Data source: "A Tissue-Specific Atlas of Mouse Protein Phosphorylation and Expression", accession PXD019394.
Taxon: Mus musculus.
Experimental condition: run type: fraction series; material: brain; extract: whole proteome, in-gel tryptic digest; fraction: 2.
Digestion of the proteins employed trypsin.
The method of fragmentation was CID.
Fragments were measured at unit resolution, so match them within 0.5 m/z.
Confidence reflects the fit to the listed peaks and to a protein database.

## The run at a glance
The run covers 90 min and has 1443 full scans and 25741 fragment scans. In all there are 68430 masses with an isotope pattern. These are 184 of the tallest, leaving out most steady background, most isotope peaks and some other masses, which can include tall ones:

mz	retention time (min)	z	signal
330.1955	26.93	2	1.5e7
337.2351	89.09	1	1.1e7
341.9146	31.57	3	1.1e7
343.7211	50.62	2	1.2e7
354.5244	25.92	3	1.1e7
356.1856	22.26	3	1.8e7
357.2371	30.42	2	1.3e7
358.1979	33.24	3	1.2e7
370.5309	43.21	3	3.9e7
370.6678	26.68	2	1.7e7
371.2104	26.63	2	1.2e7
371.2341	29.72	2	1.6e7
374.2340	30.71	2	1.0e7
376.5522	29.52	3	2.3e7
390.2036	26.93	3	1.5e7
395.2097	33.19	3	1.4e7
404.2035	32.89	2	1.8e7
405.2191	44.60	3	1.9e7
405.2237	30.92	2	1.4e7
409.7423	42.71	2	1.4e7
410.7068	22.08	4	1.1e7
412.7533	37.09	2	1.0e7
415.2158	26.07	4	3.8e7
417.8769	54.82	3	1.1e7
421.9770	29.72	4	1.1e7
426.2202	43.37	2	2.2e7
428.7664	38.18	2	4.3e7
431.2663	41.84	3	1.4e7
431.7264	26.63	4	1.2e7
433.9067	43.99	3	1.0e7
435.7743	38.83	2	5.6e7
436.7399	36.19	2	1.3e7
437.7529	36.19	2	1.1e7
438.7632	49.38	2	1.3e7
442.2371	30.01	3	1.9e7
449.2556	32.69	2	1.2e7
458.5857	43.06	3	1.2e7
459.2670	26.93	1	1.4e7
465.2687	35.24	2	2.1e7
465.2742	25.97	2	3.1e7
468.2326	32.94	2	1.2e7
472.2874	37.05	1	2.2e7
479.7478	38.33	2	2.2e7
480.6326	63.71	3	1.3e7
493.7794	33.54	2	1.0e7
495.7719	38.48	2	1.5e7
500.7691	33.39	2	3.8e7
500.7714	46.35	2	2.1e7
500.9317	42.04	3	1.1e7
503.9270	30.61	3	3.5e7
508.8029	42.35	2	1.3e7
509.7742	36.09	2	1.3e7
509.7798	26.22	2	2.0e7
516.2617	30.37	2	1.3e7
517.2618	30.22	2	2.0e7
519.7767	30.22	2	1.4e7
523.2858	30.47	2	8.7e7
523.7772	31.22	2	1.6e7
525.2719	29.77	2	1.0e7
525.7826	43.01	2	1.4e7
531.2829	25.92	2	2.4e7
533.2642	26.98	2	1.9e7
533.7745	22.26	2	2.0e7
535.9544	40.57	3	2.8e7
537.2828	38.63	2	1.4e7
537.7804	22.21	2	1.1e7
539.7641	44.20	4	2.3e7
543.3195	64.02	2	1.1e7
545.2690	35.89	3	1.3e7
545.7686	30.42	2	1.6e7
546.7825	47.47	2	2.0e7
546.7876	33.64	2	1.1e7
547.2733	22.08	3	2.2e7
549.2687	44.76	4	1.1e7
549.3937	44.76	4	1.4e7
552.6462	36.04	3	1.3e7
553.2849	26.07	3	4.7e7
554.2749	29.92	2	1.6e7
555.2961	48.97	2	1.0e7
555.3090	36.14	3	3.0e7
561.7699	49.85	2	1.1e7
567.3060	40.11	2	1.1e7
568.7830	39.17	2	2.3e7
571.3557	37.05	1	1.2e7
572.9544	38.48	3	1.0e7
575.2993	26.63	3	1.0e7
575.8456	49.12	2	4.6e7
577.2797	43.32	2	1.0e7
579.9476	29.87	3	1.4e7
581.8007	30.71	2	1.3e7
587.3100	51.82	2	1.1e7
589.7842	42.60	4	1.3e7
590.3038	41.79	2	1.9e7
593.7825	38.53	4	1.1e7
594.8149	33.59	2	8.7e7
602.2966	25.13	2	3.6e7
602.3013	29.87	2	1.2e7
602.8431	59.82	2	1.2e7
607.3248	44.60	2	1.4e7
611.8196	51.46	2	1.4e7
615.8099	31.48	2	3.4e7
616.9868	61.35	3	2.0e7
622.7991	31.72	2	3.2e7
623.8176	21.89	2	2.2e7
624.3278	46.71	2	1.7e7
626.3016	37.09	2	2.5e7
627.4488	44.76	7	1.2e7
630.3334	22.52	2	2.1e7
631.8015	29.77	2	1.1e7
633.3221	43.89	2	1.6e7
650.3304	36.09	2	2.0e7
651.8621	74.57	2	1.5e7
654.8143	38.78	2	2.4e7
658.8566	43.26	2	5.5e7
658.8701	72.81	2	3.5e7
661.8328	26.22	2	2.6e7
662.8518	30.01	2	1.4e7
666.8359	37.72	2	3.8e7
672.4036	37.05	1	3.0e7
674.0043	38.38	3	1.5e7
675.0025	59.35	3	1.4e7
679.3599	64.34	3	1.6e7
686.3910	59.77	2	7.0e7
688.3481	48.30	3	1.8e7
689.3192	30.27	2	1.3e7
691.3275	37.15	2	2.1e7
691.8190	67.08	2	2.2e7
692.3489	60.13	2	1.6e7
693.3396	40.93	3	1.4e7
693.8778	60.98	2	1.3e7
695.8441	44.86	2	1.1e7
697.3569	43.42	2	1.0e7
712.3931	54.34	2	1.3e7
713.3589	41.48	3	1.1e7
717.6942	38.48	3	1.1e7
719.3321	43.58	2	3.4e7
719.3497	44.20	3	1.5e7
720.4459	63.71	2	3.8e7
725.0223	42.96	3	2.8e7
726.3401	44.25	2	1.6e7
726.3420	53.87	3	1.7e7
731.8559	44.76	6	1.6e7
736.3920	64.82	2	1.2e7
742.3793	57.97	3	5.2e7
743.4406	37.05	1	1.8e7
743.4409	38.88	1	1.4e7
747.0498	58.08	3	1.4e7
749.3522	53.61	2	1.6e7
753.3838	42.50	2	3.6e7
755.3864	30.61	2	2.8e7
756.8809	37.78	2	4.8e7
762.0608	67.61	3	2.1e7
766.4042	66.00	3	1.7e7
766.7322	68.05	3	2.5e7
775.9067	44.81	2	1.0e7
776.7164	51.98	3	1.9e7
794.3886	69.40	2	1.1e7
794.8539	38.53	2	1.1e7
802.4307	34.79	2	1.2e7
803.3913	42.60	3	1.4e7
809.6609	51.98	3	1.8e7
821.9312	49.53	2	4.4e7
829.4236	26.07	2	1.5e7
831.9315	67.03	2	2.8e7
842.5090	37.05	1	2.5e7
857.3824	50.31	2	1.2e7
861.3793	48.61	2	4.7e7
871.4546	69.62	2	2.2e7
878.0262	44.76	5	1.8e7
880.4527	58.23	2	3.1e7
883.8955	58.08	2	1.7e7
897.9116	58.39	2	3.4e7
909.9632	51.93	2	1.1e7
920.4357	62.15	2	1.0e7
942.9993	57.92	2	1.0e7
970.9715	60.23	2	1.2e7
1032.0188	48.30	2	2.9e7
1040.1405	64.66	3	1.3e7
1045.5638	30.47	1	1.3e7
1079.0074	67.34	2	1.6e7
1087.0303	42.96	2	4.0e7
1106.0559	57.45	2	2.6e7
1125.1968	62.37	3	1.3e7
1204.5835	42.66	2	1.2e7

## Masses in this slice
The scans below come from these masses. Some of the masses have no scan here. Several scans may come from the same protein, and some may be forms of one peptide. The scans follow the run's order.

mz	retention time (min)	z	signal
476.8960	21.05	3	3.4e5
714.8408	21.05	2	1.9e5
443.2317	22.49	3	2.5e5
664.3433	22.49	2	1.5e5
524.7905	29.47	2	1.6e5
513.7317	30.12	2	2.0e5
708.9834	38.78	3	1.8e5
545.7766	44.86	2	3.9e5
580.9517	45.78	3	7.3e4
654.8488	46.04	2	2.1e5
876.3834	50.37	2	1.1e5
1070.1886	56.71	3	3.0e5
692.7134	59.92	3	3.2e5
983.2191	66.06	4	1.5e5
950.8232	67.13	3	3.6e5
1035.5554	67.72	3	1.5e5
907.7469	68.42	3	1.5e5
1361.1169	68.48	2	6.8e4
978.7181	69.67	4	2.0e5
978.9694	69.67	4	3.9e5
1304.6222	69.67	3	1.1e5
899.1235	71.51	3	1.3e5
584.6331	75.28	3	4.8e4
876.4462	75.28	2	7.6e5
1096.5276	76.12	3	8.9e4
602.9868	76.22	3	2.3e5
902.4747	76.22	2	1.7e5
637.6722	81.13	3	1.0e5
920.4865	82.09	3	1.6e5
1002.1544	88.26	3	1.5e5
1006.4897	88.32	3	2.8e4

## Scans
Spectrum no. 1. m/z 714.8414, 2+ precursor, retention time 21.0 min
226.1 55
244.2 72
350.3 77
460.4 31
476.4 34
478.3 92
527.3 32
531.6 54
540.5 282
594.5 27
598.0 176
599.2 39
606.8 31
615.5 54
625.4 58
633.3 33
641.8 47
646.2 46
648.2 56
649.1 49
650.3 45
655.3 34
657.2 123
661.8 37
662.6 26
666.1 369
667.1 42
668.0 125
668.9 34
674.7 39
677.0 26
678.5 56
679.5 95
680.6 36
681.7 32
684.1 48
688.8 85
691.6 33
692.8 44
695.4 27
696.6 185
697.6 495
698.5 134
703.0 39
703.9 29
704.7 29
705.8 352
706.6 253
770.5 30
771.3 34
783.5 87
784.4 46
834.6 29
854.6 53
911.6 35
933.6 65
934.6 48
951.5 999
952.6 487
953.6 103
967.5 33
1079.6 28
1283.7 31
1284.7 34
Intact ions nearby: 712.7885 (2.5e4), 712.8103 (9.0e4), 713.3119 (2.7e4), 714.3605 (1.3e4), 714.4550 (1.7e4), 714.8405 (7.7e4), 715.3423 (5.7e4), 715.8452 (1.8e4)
Peak assignments: 951.5 y(10) | 952.6 y(10) 13C | 705.8 parent-H2O^2+ | 540.5 y(11)^2+ | 598.0 y(12)^2+ | 478.3 b(4) | 783.5 y(8) | 350.3 b(3) | 244.2 y(2)-NH3 | 933.6 y(10)-H2O | 625.4 y(6) | 854.6 y(9) | 784.4 y(8) 13C | 476.4 y(10)^2+ | 967.5 b(9) | 460.4 b(4)-H2O | 1079.6 y(11)
Top candidate: YADKPAGTYSGGNK
Match confidence: 0.99
Source protein: ATP-binding cassette sub-family A member 2 (Abca2, P41234)

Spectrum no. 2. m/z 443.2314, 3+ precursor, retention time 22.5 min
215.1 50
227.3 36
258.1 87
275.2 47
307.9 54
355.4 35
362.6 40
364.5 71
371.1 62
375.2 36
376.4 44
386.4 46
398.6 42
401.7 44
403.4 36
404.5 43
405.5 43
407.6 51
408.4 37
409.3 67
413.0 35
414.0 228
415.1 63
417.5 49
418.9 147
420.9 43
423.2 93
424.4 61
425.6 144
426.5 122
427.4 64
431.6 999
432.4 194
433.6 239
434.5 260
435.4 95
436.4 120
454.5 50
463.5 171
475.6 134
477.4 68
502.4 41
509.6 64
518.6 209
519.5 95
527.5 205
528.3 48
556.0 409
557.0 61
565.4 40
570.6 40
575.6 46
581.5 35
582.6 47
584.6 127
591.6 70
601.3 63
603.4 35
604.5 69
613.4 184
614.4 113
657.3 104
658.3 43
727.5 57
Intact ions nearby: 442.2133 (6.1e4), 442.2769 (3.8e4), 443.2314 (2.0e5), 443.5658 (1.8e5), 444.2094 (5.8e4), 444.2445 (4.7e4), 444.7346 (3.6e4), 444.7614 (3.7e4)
Peak assignments: 414.0 y(7)^2+ | 527.5 y(9)^2+ or b(9)^2+ | 463.5 y(8)^2+ | 584.6 y(10)^2+ | 258.1 y(2)-NH3 or b(2)-NH3 | 601.3 b(5) | 727.5 y(6) | 376.4 y(3)
Top candidate: C(cam)NQVVLHTTQK
Match confidence: 0.99
Source protein: Plexin-D1 (Plxnd1, Q3UH93)

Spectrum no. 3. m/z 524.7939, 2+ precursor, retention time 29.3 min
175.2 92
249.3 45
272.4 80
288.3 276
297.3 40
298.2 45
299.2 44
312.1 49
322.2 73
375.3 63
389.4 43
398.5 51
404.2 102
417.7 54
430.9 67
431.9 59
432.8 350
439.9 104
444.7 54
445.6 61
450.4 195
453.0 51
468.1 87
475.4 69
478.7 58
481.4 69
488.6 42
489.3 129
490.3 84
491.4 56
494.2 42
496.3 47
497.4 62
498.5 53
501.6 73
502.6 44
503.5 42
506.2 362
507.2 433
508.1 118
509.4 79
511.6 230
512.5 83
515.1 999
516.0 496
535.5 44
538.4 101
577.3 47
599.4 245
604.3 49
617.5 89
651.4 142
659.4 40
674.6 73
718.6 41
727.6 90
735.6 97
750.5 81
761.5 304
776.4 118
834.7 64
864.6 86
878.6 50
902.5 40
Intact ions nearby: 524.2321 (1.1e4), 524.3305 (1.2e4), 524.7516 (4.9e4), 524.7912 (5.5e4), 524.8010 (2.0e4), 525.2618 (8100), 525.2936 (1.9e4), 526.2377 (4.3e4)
Peak assignments: 511.6 b(5) | 651.4 y(5) | 439.9 y(7)^2+ | 538.4 y(4) | 512.5 b(5) 13C | 750.5 y(6) | 674.6 b(6) | 375.3 y(3) | 398.5 b(4) | 878.6 y(7) | 902.5 b(8)
Top candidate: VAQVLYNNK
Match confidence: 0.99
Source protein: ATP-binding cassette sub-family A member 2 (Abca2, P41234)

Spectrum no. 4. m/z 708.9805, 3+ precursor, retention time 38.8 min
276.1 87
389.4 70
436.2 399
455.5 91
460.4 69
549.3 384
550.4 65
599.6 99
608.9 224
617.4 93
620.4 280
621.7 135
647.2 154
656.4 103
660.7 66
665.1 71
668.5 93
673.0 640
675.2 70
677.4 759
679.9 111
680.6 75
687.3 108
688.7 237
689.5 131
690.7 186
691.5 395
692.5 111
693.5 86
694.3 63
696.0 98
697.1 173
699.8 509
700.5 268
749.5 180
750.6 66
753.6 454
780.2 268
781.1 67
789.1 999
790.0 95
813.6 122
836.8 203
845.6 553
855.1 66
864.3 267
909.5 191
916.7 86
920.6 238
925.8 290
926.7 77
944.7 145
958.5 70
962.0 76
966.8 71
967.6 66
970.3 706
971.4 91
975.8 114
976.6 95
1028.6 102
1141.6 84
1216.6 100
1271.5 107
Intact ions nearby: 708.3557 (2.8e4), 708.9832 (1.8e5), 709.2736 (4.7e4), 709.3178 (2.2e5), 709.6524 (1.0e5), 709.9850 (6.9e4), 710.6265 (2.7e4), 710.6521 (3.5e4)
Peak assignments: 789.1 b(14)^2+ | 970.3 y(16)^2+ | 845.6 b(15)^2+ | 753.6 b(13)^2+ | 436.2 y(3) | 549.3 y(4) | 925.8 b(16)^2+ | 620.4 y(5) | 780.2 b(14)-H2O^2+ | 864.3 y(14)^2+ | 920.6 y(15)^2+ | 688.7 b(12)^2+ | 608.9 b(11)^2+ | 909.5 y(7) | 749.5 y(6) | 647.2 y(16)^3+ | 813.6 y(13)^2+ | 975.8 b(17)^2+ | 1216.6 b(11) | 455.5 y(7)^2+ | 276.1 y(2) | 916.7 b(16)-H2O^2+ | 958.5 b(9) | 750.6 y(6) 13C | 550.4 y(4) 13C
Top candidate: SVVLTSHSM(ox)EEC(cam)EALC(cam)TR
Match confidence: 0.99
Source protein: ATP-binding cassette sub-family A member 2 (Abca2, P41234) (or a close relative)

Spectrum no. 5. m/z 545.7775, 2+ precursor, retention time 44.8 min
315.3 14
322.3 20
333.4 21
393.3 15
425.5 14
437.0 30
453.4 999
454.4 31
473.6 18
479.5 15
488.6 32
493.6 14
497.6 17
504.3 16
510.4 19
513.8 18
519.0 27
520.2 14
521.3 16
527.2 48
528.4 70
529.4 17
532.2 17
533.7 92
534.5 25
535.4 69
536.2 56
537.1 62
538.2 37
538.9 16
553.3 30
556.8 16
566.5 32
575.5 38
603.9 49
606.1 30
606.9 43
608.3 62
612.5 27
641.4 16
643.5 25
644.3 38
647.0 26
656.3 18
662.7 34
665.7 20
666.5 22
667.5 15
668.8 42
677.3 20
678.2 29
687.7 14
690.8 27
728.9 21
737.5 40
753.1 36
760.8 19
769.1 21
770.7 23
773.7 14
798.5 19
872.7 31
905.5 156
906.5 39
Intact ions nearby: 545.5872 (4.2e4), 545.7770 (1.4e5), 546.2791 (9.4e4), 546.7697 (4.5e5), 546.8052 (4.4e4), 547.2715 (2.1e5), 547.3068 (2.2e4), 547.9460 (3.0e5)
Peak assignments: 453.4 y(8)^2+ | 905.5 y(8) | 737.5 y(6) | 906.5 y(8) 13C | 553.3 y(4)
Top candidate: NAPAALC(cam)AFR
Match confidence: 0.99
Source protein: Plexin-D1 (Plxnd1, Q3UH93)

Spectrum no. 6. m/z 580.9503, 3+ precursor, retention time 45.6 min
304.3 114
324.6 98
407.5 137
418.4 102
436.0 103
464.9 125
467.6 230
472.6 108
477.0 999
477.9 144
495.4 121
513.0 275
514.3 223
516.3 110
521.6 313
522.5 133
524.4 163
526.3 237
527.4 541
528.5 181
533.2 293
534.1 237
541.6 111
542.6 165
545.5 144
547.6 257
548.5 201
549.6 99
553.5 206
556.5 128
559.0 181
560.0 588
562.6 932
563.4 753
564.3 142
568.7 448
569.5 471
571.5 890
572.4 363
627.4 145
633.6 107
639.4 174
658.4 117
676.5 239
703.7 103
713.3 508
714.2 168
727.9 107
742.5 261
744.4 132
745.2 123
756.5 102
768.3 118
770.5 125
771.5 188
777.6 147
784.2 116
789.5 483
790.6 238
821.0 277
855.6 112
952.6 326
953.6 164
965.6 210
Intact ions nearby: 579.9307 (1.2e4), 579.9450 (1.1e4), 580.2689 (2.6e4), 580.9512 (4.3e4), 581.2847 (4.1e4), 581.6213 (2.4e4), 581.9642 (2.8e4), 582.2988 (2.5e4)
Peak assignments: 477.0 y(8)^2+ | 789.5 b(7) | 952.6 y(8) | 742.5 y(13)^2+ | 676.5 b(6) | 790.6 b(7) 13C | 526.3 y(4) | 639.4 y(5) | 953.6 y(8) 13C | 658.4 b(6)-H2O | 784.2 b(14)^2+ | 855.6 y(7) | 633.6 y(11)^2+
Top candidate: C(cam)PAM(ox)TVLPSEIDVHR
Match confidence: 0.99
Source protein: Plexin-D1 (Plxnd1, Q3UH93)

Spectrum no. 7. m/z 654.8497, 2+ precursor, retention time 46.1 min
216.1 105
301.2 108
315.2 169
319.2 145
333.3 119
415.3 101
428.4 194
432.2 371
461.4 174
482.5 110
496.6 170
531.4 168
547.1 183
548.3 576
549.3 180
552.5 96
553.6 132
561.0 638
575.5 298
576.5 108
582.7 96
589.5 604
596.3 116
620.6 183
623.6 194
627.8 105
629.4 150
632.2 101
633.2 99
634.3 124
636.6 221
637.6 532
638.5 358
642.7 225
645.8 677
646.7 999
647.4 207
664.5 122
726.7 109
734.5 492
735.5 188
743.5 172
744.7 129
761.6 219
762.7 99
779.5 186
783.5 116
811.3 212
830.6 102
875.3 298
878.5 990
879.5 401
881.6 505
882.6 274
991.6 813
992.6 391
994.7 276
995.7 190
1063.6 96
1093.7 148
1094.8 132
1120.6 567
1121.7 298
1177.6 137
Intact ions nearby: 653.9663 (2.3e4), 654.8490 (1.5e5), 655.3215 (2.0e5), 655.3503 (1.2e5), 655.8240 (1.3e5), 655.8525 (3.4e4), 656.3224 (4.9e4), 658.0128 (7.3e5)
Peak assignments: 645.8 parent-H2O^2+ | 548.3 y(5) | 881.6 y(8) | 734.5 y(7) | 575.5 b(5) | 994.7 y(9) | 882.6 y(8) 13C | 761.6 b(7) | 647.4 y(6) | 428.4 b(4) | 995.7 y(9) 13C | 735.5 y(7) 13C | 549.3 y(5) 13C | 461.4 y(4) | 743.5 b(7)-H2O | 315.2 b(3) | 531.4 y(5)-NH3 | 1093.7 y(10) | 333.3 y(3) | 576.5 b(5) 13C | 216.1 b(2) | 830.6 b(8)-H2O | 762.7 b(7) 13C | 1063.6 b(10)
Top candidate: SQVLFSVSQSAR
Match confidence: 0.99
Source protein: Chondroitin sulfate proteoglycan 4 (Cspg4, Q8VHY0)

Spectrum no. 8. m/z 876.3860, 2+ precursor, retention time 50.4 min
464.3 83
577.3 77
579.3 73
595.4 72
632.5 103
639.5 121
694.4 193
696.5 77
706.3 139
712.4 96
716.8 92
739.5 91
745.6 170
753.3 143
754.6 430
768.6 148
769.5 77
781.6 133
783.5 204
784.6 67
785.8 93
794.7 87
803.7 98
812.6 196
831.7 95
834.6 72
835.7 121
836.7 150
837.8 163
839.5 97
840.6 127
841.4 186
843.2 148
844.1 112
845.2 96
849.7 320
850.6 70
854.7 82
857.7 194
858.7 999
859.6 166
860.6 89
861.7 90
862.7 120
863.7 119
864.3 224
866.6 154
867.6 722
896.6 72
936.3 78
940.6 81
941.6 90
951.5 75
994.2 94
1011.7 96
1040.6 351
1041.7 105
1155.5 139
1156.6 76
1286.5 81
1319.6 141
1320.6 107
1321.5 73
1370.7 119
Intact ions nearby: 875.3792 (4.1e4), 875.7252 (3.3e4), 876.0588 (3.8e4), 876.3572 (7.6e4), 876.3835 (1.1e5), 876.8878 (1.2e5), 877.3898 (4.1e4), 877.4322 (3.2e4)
Peak assignments: 867.6 parent-H2O^2+ | 754.6 y(13)^2+ | 1040.6 y(9) | 783.5 y(6) | 694.4 b(6)-H2O | 1155.5 y(10) | 1370.7 y(12) | 1041.7 y(9) 13C | 839.5 b(8)-NH3 | 712.4 b(6) | 1286.5 b(12)-H2O | 577.3 y(4)-H2O | 696.5 y(5) | 1156.6 y(10) 13C | 951.5 b(9)-H2O | 579.3 b(5)-H2O | 896.6 y(7) | 595.4 y(4) | 784.6 y(6) 13C
Top candidate: EDHSQDGSLSTFSWR
Match confidence: 0.99
Source protein: Chondroitin sulfate proteoglycan 4 (Cspg4, Q8VHY0)

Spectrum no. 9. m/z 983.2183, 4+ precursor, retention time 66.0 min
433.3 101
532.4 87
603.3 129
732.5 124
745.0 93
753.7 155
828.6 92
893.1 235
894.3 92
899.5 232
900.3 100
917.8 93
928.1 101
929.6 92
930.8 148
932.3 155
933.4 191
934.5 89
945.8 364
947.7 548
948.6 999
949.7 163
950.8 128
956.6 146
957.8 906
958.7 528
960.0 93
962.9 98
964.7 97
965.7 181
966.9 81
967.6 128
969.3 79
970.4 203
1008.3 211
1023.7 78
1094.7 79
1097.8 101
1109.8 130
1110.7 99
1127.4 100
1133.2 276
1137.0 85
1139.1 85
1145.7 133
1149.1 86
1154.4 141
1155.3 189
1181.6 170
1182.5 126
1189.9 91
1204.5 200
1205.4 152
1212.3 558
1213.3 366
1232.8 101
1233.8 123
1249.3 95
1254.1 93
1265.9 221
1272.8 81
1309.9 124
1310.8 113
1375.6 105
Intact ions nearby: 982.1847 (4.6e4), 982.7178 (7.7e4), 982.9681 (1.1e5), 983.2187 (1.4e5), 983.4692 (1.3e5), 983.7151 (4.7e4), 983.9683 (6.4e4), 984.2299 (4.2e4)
Peak assignments: 948.6 b(19)-H2O^2+ | 957.8 b(19)^2+ | 1212.3 b(24)^2+ | 947.7 y(9) | 893.1 b(18)^2+ | 899.5 b(9) | 1008.3 y(19)^2+ | 1181.6 y(11) | 753.7 y(14)^2+ | 1145.7 b(11) or b(23)-H2O^2+ | 603.3 y(6) | 1182.5 y(11) 13C | 732.5 y(7) | 433.3 y(4) | 1232.8 b(12) | 828.6 b(17)^2+ | 532.4 y(5) | 1137.0 y(21)^2+ | 1094.7 y(10)
Top candidate: SPPNAGYLVM(ox)VSHGASAEEPPSLDPVQSFSQEAVNSGR as its M+2 isotope
Match confidence: 0.75
Other contenders: SPPNAGYLVM(ox)VSHGASAEEPPSLDPVQ(deam)SFSQEAVNSGR as its M+1 isotope 0.05; something else 0.20
A deamidated peptide is hard to tell from a heavier isotope of the unmodified one.
Source protein: Chondroitin sulfate proteoglycan 4 (Cspg4, Q8VHY0)

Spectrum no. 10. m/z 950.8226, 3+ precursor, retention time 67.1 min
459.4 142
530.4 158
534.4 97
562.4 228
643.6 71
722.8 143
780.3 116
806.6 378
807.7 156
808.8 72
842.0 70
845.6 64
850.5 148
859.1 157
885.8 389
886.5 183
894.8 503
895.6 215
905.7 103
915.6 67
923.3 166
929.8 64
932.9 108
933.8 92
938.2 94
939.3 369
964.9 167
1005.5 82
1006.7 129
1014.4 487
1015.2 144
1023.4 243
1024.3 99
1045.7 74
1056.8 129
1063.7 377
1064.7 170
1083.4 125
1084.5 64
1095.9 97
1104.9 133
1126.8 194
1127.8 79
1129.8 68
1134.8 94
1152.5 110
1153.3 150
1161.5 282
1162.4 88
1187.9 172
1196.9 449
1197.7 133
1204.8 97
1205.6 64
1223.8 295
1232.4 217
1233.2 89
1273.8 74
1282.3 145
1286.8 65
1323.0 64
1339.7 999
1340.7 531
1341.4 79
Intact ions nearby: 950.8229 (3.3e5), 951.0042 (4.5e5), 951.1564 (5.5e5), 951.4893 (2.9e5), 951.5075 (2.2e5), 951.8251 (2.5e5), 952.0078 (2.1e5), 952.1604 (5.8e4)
Peak assignments: 894.8 b(17)^2+ | 1014.4 b(20)-H2O^2+ | 1196.9 b(23)^2+ | 885.8 b(17)-H2O^2+ | 806.6 y(7) | 1063.7 y(10) | 1161.5 b(22)^2+ | 1023.4 b(20)^2+ | 1232.4 b(24)^2+ | 1187.9 b(23)-H2O^2+ | 1064.7 y(10) 13C | 923.3 b(18)^2+ | 530.4 y(5) | 859.1 b(16)^2+ | 807.7 y(7) 13C | 722.8 b(13)^2+ | 459.4 y(4) | 1104.9 b(21)^2+ | 1006.7 y(9) | 1083.4 y(21)^2+ | 780.3 b(14)^2+ | 905.7 y(8) | 1134.8 y(11) | 1045.7 y(10)-H2O | 643.6 y(6)
Top candidate: RFPSPTPTNNFALDGTAGTVYLAAVNR
Match confidence: 0.99
Source protein: Plexin-D1 (Plxnd1, Q3UH93)

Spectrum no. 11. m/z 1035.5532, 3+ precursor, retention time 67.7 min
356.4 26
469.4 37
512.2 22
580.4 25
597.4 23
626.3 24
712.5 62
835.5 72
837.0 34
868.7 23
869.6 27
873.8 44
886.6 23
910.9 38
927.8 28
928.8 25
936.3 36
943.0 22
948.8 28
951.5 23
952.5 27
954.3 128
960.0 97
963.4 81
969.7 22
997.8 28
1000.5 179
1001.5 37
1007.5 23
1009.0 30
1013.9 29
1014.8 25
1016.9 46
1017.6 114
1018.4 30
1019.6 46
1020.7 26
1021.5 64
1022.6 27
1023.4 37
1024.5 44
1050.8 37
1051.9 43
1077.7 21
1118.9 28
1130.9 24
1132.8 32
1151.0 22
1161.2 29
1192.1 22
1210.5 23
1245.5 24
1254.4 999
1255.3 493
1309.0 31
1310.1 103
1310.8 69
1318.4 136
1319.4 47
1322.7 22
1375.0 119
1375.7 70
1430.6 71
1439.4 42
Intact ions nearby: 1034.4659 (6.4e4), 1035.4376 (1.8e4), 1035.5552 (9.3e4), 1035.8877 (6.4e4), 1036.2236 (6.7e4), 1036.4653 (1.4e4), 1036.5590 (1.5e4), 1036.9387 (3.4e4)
Peak assignments: 1254.4 y(22)^2+ | 1318.4 y(23)^2+ | 1375.0 y(24)^2+ | 1310.1 y(23)-NH3^2+ | 960.0 y(25)^3+ | 963.4 y(17)^2+ | 1050.8 y(9) | 469.4 b(4) | 580.4 b(5)-NH3 | 626.3 y(5) | 597.4 b(5) | 951.5 b(8)
Top candidate: NIQLQPEQLDC(cam)GAAHLQHPLTILQPLR as its M+1 isotope
Match confidence: 0.40
Other contenders: NIQLQPEQLDC(cam)GAAHLQ(deam)HPLTILQPLR 0.35; NIQLQPEQLDC(cam)GAAHLQHPLTILQ(deam)PLR 0.05; something else 0.20
Source protein: Plexin-D1 (Plxnd1, Q3UH93), if the peptide is right

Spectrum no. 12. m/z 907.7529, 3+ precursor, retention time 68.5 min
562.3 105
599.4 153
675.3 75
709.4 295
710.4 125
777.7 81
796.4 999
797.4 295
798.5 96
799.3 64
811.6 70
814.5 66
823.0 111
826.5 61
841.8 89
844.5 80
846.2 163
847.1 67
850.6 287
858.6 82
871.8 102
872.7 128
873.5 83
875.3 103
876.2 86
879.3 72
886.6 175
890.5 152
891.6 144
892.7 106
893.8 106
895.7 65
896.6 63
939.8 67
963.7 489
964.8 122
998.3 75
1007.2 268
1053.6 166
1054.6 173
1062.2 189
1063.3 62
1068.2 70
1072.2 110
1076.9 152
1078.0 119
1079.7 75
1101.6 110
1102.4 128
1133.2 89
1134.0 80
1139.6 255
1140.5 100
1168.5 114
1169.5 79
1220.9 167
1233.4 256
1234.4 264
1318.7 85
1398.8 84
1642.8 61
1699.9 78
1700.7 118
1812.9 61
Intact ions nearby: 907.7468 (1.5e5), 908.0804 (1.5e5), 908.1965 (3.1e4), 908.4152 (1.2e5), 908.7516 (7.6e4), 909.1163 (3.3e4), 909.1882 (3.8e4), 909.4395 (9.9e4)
Peak assignments: 796.4 y(6) | 963.7 b(18)^2+ | 709.4 y(5) | 797.4 y(6) 13C | 850.6 b(16)^2+ | 1007.2 b(19)^2+ | 1062.2 y(18)^2+ | 1053.6 b(10) | 599.4 b(6) | 710.4 y(5) 13C | 1168.5 b(11) | 562.3 y(4) | 1398.8 b(13) | 777.7 y(13)^2+ | 1169.5 b(11) 13C | 1699.9 b(16) | 998.3 b(19)-H2O^2+ | 1079.7 y(9) | 1812.9 b(17) | 1642.8 b(15)
Top candidate: ALVADEPEDLDTEDEGLISFEEER
Match confidence: 0.90
Source protein: ATP-binding cassette sub-family A member 2 (Abca2, P41234)

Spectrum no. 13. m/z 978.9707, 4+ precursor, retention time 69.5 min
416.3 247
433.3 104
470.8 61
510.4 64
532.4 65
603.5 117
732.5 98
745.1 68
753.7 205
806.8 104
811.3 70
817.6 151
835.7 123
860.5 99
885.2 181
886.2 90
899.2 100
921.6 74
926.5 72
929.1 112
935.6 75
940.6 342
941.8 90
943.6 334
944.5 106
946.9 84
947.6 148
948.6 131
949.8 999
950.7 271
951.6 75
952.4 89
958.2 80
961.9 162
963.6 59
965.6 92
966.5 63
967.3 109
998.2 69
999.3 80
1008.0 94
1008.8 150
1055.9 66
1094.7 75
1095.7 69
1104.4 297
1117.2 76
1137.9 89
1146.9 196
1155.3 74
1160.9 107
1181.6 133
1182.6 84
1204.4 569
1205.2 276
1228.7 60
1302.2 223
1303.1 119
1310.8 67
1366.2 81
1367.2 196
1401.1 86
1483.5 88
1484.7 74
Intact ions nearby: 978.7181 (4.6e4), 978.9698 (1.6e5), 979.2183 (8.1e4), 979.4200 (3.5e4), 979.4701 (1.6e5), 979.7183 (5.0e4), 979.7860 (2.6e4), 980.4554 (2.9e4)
Peak assignments: 949.8 b(19)^2+ | 1204.4 b(24)^2+ | 940.6 b(19)-H2O^2+ | 416.3 y(4)-NH3 | 1302.2 b(26)^2+ | 753.7 y(14)^2+ | 1146.9 b(23)^2+ | 885.2 b(18)^2+ | 961.9 y(28)^3+ | 947.6 y(9) | 1181.6 y(11) | 603.5 y(6) | 433.3 y(4) | 860.5 y(8) | 732.5 y(7) | 1008.0 y(19)^2+ | 1483.5 b(29)^2+ | 1182.6 y(11) 13C | 1366.2 b(27)^2+ | 1094.7 y(10) | 998.2 b(20)^2+ | 532.4 y(5)
Top candidate: SPPNAGYLVMVSHGASAEEPPSLDPVQSFSQEAVNSGR as its M+1 isotope
Match confidence: 0.85
Other contenders: something else 0.15
Source protein: Chondroitin sulfate proteoglycan 4 (Cspg4, Q8VHY0)

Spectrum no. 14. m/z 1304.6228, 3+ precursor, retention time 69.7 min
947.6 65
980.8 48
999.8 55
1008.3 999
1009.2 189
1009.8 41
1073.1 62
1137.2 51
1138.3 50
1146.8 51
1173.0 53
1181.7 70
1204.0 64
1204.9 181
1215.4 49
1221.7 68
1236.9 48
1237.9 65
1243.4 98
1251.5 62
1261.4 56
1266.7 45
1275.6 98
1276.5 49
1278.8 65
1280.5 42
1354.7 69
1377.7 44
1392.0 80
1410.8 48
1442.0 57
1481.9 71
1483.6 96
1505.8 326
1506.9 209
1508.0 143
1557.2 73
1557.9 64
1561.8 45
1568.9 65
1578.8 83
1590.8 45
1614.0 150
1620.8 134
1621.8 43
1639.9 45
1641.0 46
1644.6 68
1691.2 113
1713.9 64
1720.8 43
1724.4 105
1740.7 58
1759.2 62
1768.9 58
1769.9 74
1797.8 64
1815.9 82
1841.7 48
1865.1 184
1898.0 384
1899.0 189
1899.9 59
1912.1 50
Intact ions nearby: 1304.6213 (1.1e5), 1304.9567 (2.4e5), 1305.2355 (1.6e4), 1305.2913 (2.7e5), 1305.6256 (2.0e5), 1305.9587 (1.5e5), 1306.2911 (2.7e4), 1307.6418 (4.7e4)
Peak assignments: 1008.3 y(19)^2+ | 1898.0 b(19) | 1505.8 y(14) | 1506.9 y(14) 13C | 1899.0 b(19) 13C | 1620.8 y(15) | 1691.2 b(33)^2+ | 1483.6 b(29)^2+ | 1815.9 y(35)^2+ | 1392.0 y(27)^2+ | 1769.9 b(18) 13C | 1481.9 b(15) | 1181.7 y(11) | 947.6 y(9) | 1568.9 b(16) | 1768.9 b(18) | 1442.0 y(28)^2+ | 1137.2 y(21)^2+ | 1146.8 b(23)^2+ | 1410.8 b(14) | 1641.0 b(17) 13C | 1639.9 b(17) | 1590.8 b(31)^2+
Top candidate: SPPNAGYLVMVSHGASAEEPPSLDPVQSFSQEAVNSGR
Match confidence: 0.99
Source protein: Chondroitin sulfate proteoglycan 4 (Cspg4, Q8VHY0)

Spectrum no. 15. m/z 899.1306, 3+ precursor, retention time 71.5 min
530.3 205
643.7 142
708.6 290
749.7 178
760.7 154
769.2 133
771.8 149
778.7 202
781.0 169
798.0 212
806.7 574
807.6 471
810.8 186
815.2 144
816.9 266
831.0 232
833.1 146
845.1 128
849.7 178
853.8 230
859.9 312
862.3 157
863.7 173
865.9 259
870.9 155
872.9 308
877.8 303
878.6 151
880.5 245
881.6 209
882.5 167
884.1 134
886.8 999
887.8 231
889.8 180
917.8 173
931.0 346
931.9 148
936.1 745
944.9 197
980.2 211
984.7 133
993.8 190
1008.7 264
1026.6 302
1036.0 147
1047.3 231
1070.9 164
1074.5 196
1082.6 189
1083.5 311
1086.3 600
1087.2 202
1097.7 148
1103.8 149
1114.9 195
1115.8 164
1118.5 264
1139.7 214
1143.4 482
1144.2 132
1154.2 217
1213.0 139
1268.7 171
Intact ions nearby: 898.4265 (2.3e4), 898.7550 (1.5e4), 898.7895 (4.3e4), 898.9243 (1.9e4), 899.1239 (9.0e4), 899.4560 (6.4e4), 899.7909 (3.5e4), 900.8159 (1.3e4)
Peak assignments: 886.8 b(18)-H2O^2+ | 936.1 b(19)-H2O^2+ | 806.7 y(7) | 1026.6 b(20)^2+ | 1118.5 b(22)^2+ | 1154.2 b(23)^2+ | 530.3 y(5) or b(5) | 944.9 b(19)^2+ | 781.0 b(15)^2+ | 845.1 b(17)^2+
Top candidate: FPSPTPTNNFALDGTAGTVYLAAVNR as its M+1 isotope
Match confidence: 0.50
Other contenders: something else 0.50
Source protein: Plexin-D1 (Plxnd1, Q3UH93), if the peptide is right

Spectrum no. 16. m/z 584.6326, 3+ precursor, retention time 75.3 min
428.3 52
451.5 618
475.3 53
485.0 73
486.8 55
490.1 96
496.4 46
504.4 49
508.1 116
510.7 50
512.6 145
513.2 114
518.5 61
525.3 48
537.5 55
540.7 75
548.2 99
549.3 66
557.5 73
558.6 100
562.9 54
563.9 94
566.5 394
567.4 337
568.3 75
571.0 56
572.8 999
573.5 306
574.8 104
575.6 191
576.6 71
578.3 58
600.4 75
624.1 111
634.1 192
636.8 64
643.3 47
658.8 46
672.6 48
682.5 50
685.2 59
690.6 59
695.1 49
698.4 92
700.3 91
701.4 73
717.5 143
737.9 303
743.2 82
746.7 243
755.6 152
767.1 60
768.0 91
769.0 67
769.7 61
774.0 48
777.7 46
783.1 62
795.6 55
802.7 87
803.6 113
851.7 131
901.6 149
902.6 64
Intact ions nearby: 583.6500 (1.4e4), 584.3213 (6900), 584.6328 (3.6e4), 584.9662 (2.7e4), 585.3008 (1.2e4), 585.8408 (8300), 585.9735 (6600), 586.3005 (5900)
Peak assignments: 451.5 y(8)^2+ | 746.7 y(13)^2+ | 901.6 y(8) | 717.5 y(6) | 851.7 b(7) | 803.6 b(14)^2+ | 902.6 y(8) 13C
Top candidate: LFTFDLNPSDDNILK
Match confidence: 0.90
Source protein: Plexin-D1 (Plxnd1, Q3UH93)

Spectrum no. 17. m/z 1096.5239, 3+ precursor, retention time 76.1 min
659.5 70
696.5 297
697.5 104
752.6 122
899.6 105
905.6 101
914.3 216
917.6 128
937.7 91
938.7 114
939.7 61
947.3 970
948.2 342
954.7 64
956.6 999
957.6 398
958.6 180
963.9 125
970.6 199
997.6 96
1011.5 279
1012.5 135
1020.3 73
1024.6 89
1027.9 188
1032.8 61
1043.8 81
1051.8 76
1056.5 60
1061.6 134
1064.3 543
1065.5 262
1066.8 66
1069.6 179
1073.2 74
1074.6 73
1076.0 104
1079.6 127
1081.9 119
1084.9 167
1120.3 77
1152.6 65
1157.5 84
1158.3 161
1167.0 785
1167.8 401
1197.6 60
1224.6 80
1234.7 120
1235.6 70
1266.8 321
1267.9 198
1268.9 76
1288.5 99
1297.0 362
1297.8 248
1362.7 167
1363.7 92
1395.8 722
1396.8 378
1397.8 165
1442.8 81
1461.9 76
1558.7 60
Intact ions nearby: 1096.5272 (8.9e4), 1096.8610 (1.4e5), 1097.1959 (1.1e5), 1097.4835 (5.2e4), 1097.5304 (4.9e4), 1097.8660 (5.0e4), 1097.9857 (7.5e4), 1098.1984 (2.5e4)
Peak assignments: 956.6 y(7) | 947.3 y(15)^2+ | 1167.0 b(21)^2+ | 1395.8 b(13) | 957.6 y(7) 13C | 1396.8 b(13) 13C | 1297.0 b(23)^2+ | 1266.8 b(12) | 696.5 y(5) | 1011.5 y(16)^2+ | 914.3 b(17)^2+ | 1267.9 b(12) 13C | 1027.9 b(19)^2+ | 1362.7 y(10) | 963.9 b(18)^2+ | 1234.7 y(9) | 697.5 y(5) 13C | 997.6 y(25)^3+ | 1363.7 y(10) 13C | 1461.9 y(11) | 1073.2 y(27)^3+ | 1235.6 y(9) 13C | 954.7 b(18)-H2O^2+
Top candidate: AIINTFVGHDVVEPGNYVQMFPYPC(cam)YTR
Match confidence: 0.90
Source protein: ATP-binding cassette sub-family A member 2 (Abca2, P41234)

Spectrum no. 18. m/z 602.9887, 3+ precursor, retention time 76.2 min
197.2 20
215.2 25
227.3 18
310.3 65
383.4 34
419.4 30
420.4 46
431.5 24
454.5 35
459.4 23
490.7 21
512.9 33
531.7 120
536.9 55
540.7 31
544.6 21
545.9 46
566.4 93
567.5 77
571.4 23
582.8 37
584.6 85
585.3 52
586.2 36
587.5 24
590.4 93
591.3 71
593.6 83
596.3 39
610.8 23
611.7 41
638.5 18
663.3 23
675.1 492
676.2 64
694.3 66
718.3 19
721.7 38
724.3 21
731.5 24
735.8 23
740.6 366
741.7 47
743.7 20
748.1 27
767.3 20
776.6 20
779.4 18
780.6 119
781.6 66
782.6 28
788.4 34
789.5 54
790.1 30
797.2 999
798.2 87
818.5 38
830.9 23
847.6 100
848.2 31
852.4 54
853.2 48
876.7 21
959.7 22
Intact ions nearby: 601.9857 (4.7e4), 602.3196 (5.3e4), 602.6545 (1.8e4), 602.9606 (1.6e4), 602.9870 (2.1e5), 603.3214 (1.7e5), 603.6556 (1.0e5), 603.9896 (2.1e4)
Peak assignments: 531.7 b(11)-H2O^2+ | 780.6 y(15)-H2O^2+ | 566.4 y(4) | 584.6 b(12)^2+ | 789.5 y(15)^2+ | 383.4 b(4) | 724.3 y(6) | 227.3 b(2)
Top candidate: LLVGATYTGFGSAFFPR as its M+3 isotope
Match confidence: 0.60
Other contenders: something else 0.40
Source protein: Plexin-D1 (Plxnd1, Q3UH93), if the peptide is right

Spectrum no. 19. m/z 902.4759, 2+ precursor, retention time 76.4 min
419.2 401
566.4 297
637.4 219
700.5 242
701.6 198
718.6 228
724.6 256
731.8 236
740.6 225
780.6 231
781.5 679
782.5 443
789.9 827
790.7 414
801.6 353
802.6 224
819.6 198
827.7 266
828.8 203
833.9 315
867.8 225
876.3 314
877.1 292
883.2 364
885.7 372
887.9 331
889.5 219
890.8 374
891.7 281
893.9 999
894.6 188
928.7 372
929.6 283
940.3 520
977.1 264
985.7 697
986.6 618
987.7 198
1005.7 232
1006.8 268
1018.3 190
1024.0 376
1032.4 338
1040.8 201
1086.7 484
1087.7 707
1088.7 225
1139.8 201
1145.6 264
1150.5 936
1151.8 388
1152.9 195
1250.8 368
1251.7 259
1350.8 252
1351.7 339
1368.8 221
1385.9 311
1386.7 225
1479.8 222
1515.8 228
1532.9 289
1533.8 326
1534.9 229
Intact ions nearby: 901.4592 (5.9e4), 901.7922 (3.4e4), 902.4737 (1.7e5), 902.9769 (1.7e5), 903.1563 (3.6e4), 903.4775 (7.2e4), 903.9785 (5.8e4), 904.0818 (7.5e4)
Peak assignments: 893.9 parent-H2O^2+ | 985.7 y(9) | 781.5 y(7) | 1086.7 y(10) | 782.5 y(7) 13C | 419.2 y(3) | 928.7 y(8) | 801.6 b(8)-H2O | 1533.8 b(15) 13C | 1385.9 b(14) | 566.4 y(4) | 1532.9 b(15) | 929.6 y(8) 13C | 724.6 y(6) | 1350.8 y(12) | 700.5 b(7)-H2O | 1005.7 b(10)-H2O | 718.6 b(7) | 1386.7 b(14) 13C | 802.6 b(8)-H2O 13C | 637.4 y(5) | 819.6 b(8)
Top candidate: LLVGATYTGFGSAFFPR
Match confidence: 0.99
Source protein: Plexin-D1 (Plxnd1, Q3UH93)

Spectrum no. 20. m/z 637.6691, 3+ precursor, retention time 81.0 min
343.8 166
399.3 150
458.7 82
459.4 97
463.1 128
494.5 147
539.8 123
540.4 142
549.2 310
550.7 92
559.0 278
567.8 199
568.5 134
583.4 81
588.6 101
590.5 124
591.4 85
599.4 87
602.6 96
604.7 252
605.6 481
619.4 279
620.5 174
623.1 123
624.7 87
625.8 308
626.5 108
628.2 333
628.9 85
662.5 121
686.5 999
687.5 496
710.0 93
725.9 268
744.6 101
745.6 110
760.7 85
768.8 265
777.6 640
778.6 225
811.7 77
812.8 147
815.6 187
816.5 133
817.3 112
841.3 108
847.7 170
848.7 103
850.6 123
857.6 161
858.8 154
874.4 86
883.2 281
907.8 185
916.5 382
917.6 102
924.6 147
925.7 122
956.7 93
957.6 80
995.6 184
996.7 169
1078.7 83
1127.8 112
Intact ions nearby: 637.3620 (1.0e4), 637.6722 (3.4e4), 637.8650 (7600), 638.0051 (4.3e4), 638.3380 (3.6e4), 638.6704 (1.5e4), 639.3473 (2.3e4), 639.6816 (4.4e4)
Peak assignments: 686.5 y(6) | 777.6 b(8) | 687.5 y(6) 13C | 605.6 y(17)^3+ | 916.5 y(8) | 549.2 b(11)^2+ | 625.8 y(11)^2+ | 883.2 b(17)^2+ | 778.6 b(8) 13C | 815.6 y(7) | 907.8 y(17)^2+ | 995.6 b(10) | 847.7 b(16)^2+ | 343.8 y(6)^2+ | 494.5 y(9)^2+ | 924.6 b(9) | 463.1 b(9)^2+ | 662.5 b(7) | 917.6 y(8) 13C | 1078.7 b(11)-H2O | 811.7 b(15)^2+
Top candidate: PPAVALLDFATEPYHAAK
Match confidence: 0.99
Source protein: Chondroitin sulfate proteoglycan 4 (Cspg4, Q8VHY0)

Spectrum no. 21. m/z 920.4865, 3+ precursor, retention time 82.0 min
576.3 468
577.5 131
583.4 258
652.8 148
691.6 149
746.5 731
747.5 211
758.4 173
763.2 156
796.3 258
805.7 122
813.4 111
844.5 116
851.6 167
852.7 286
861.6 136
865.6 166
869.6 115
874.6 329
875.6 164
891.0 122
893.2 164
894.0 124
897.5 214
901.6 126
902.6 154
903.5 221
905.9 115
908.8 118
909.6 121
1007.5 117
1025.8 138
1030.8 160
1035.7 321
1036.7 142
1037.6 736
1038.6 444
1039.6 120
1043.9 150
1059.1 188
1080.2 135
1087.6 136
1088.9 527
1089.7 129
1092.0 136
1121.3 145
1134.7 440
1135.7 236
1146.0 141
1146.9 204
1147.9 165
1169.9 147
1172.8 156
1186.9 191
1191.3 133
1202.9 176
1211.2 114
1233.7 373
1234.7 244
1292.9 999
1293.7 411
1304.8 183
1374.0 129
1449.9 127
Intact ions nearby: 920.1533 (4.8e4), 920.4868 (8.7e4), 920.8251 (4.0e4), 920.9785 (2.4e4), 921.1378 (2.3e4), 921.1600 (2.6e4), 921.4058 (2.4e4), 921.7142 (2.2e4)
Peak assignments: 1292.9 b(24)^2+ | 1037.6 y(8) | 746.5 y(6) | 1088.9 y(20)^2+ | 576.3 y(4) | 1038.6 y(8) 13C | 1134.7 b(11) | 1233.7 b(12) | 874.6 y(7) | 1035.7 b(20)^2+ or b(10) | 852.7 b(17)-H2O^2+ | 583.4 b(5) | 1234.7 b(12) 13C | 1135.7 b(11) 13C | 747.5 y(6) 13C | 1304.8 b(13) | 1202.9 y(22)^2+ | 865.6 b(8) | 875.6 y(7) 13C | 861.6 b(17)^2+ | 577.5 y(4) 13C
Top candidate: ILQLDPGQGLVVAC(cam)GSIYQGLC(cam)QLR as its M+1 isotope
Match confidence: 0.98
Source protein: Plexin-D1 (Plxnd1, Q3UH93)

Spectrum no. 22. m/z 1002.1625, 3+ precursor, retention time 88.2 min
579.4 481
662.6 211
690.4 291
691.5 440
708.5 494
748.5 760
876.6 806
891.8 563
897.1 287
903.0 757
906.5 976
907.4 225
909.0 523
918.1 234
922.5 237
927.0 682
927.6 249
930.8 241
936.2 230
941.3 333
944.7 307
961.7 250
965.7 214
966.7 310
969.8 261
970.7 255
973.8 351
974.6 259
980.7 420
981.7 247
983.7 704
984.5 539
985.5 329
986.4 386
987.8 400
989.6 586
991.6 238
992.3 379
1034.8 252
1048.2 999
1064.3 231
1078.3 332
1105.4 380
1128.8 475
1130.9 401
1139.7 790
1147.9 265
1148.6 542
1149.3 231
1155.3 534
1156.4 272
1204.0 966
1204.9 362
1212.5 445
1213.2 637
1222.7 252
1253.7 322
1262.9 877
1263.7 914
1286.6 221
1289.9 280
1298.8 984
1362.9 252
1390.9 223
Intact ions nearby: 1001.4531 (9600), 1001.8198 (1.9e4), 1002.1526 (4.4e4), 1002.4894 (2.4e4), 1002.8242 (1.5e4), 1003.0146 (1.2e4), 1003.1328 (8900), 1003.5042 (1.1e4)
Peak assignments: 906.5 y(9) | 1262.9 y(25)^2+ | 876.6 b(8) | 748.5 y(7) | 1213.2 y(24)^2+ | 909.0 y(18)^2+ | 708.5 b(6) | 579.4 b(5) | 1128.8 b(22)^2+ | 691.5 y(6) | 1078.3 b(21)^2+ | 690.4 b(6)-H2O | 1034.8 y(10) | 936.2 b(18)^2+ | 907.4 y(9) 13C | 1286.6 b(12)
Top candidate: TAC(cam)FVEPAPDVVAVLDSVVQGTGPAC(cam)ESK as its M+1 isotope
Match confidence: 0.90
Source protein: Plexin-D1 (Plxnd1, Q3UH93)

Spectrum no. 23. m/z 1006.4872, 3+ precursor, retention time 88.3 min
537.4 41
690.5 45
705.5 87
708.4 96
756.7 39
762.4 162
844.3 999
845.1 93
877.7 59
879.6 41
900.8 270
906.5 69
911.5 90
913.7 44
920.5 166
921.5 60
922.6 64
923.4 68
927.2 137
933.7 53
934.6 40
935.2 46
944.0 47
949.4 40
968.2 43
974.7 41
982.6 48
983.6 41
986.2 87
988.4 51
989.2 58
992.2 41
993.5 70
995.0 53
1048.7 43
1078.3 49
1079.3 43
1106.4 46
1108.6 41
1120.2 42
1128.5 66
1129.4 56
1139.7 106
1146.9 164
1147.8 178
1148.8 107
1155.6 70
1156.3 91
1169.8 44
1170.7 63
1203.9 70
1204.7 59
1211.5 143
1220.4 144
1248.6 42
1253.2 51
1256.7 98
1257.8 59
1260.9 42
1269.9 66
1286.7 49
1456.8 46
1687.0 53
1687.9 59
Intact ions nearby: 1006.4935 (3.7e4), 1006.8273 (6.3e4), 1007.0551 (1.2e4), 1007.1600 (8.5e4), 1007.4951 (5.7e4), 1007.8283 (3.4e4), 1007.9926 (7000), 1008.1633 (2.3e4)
Peak assignments: 1147.8 y(11) | 920.5 y(9) | 1146.9 y(23)-H2O^2+ | 762.4 y(7) | 1220.4 y(24)^2+ | 1211.5 y(24)-H2O^2+ | 927.2 b(18)-H2O^2+ | 1148.8 y(11) 13C | 708.4 b(6) | 705.5 y(6) | 1155.6 y(23)^2+ | 1269.9 y(25)^2+ | 921.5 y(9) 13C | 1078.3 b(21)^2+ | 1286.7 b(12) | 1456.8 b(14) | 690.5 b(6)-H2O | 1048.7 y(10) | 537.4 y(4)
Top candidate: TAC(cam)FVEPAPDVVAVLDSVVQGTGPAC(pam)ESK
Match confidence: 0.35
Other contenders: something else 0.65
Source protein: Plexin-D1 (Plxnd1, Q3UH93), if the peptide is right

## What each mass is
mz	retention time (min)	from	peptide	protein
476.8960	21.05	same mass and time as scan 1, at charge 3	YADKPAGTYSGGNK	Abca2
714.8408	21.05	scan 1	YADKPAGTYSGGNK	Abca2
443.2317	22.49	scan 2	C(cam)NQVVLHTTQK	Plxnd1
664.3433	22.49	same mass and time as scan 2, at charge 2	C(cam)NQVVLHTTQK	Plxnd1
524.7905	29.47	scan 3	VAQVLYNNK	Abca2
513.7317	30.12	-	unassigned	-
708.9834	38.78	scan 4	SVVLTSHSM(ox)EEC(cam)EALC(cam)TR	Abca2 (or a close relative)
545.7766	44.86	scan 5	NAPAALC(cam)AFR	Plxnd1
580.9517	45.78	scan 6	C(cam)PAM(ox)TVLPSEIDVHR	Plxnd1
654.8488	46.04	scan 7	SQVLFSVSQSAR	Cspg4
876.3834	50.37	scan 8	EDHSQDGSLSTFSWR	Cspg4
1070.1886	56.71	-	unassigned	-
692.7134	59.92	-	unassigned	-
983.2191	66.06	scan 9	SPPNAGYLVM(ox)VSHGASAEEPPSLDPVQSFSQEAVNSGR as its M+2 isotope (uncertain)	Cspg4
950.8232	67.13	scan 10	RFPSPTPTNNFALDGTAGTVYLAAVNR	Plxnd1
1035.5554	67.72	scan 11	NIQLQPEQLDC(cam)GAAHLQHPLTILQPLR as its M+1 isotope (only a guess)	Plxnd1, if the peptide is right
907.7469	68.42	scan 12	ALVADEPEDLDTEDEGLISFEEER	Abca2
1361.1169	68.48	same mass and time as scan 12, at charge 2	ALVADEPEDLDTEDEGLISFEEER	Abca2
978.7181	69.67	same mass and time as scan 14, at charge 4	SPPNAGYLVMVSHGASAEEPPSLDPVQSFSQEAVNSGR	Cspg4
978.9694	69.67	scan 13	SPPNAGYLVMVSHGASAEEPPSLDPVQSFSQEAVNSGR as its M+1 isotope	Cspg4
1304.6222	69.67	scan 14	SPPNAGYLVMVSHGASAEEPPSLDPVQSFSQEAVNSGR	Cspg4
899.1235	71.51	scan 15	FPSPTPTNNFALDGTAGTVYLAAVNR as its M+1 isotope (uncertain)	Plxnd1, if the peptide is right
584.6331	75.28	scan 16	LFTFDLNPSDDNILK	Plxnd1
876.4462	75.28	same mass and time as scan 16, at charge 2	LFTFDLNPSDDNILK	Plxnd1
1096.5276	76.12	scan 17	AIINTFVGHDVVEPGNYVQMFPYPC(cam)YTR	Abca2
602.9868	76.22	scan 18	LLVGATYTGFGSAFFPR as its M+3 isotope (uncertain)	Plxnd1, if the peptide is right
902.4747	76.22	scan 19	LLVGATYTGFGSAFFPR	Plxnd1
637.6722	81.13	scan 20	PPAVALLDFATEPYHAAK	Cspg4
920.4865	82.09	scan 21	ILQLDPGQGLVVAC(cam)GSIYQGLC(cam)QLR as its M+1 isotope	Plxnd1
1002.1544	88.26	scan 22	TAC(cam)FVEPAPDVVAVLDSVVQGTGPAC(cam)ESK as its M+1 isotope	Plxnd1
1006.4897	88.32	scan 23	TAC(cam)FVEPAPDVVAVLDSVVQGTGPAC(pam)ESK (only a guess)	Plxnd1, if the peptide is right

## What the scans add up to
- Scans 1, 3, 4, 12 and 17: 5 peptides of ATP-binding cassette sub-family A member 2 (Abca2, P41234). These scans cover residues 668-695, 1727-1735, 2179-2192, 2238-2255 and 2400-2423 of its 2434 residues. 1 of the peptides could also come from a close relative.
- Scans 2, 5, 6, 10, 16, 19, 21 and 22: 8 peptides of Plexin-D1 (Plxnd1, Q3UH93). These scans cover residues 54-80, 129-153, 209-225, 254-268, 385-394, 407-435, 602-616 and 810-820 of its 1925 residues. Scans 11, 15, 18 and 23 may belong here too.
- Scans 7, 8, 9, 13, 14 and 20: 4 peptides of Chondroitin sulfate proteoglycan 4 (Cspg4, Q8VHY0). These scans cover residues 467-478, 1285-1322, 1414-1428 and 2157-2174 of its 2327 residues.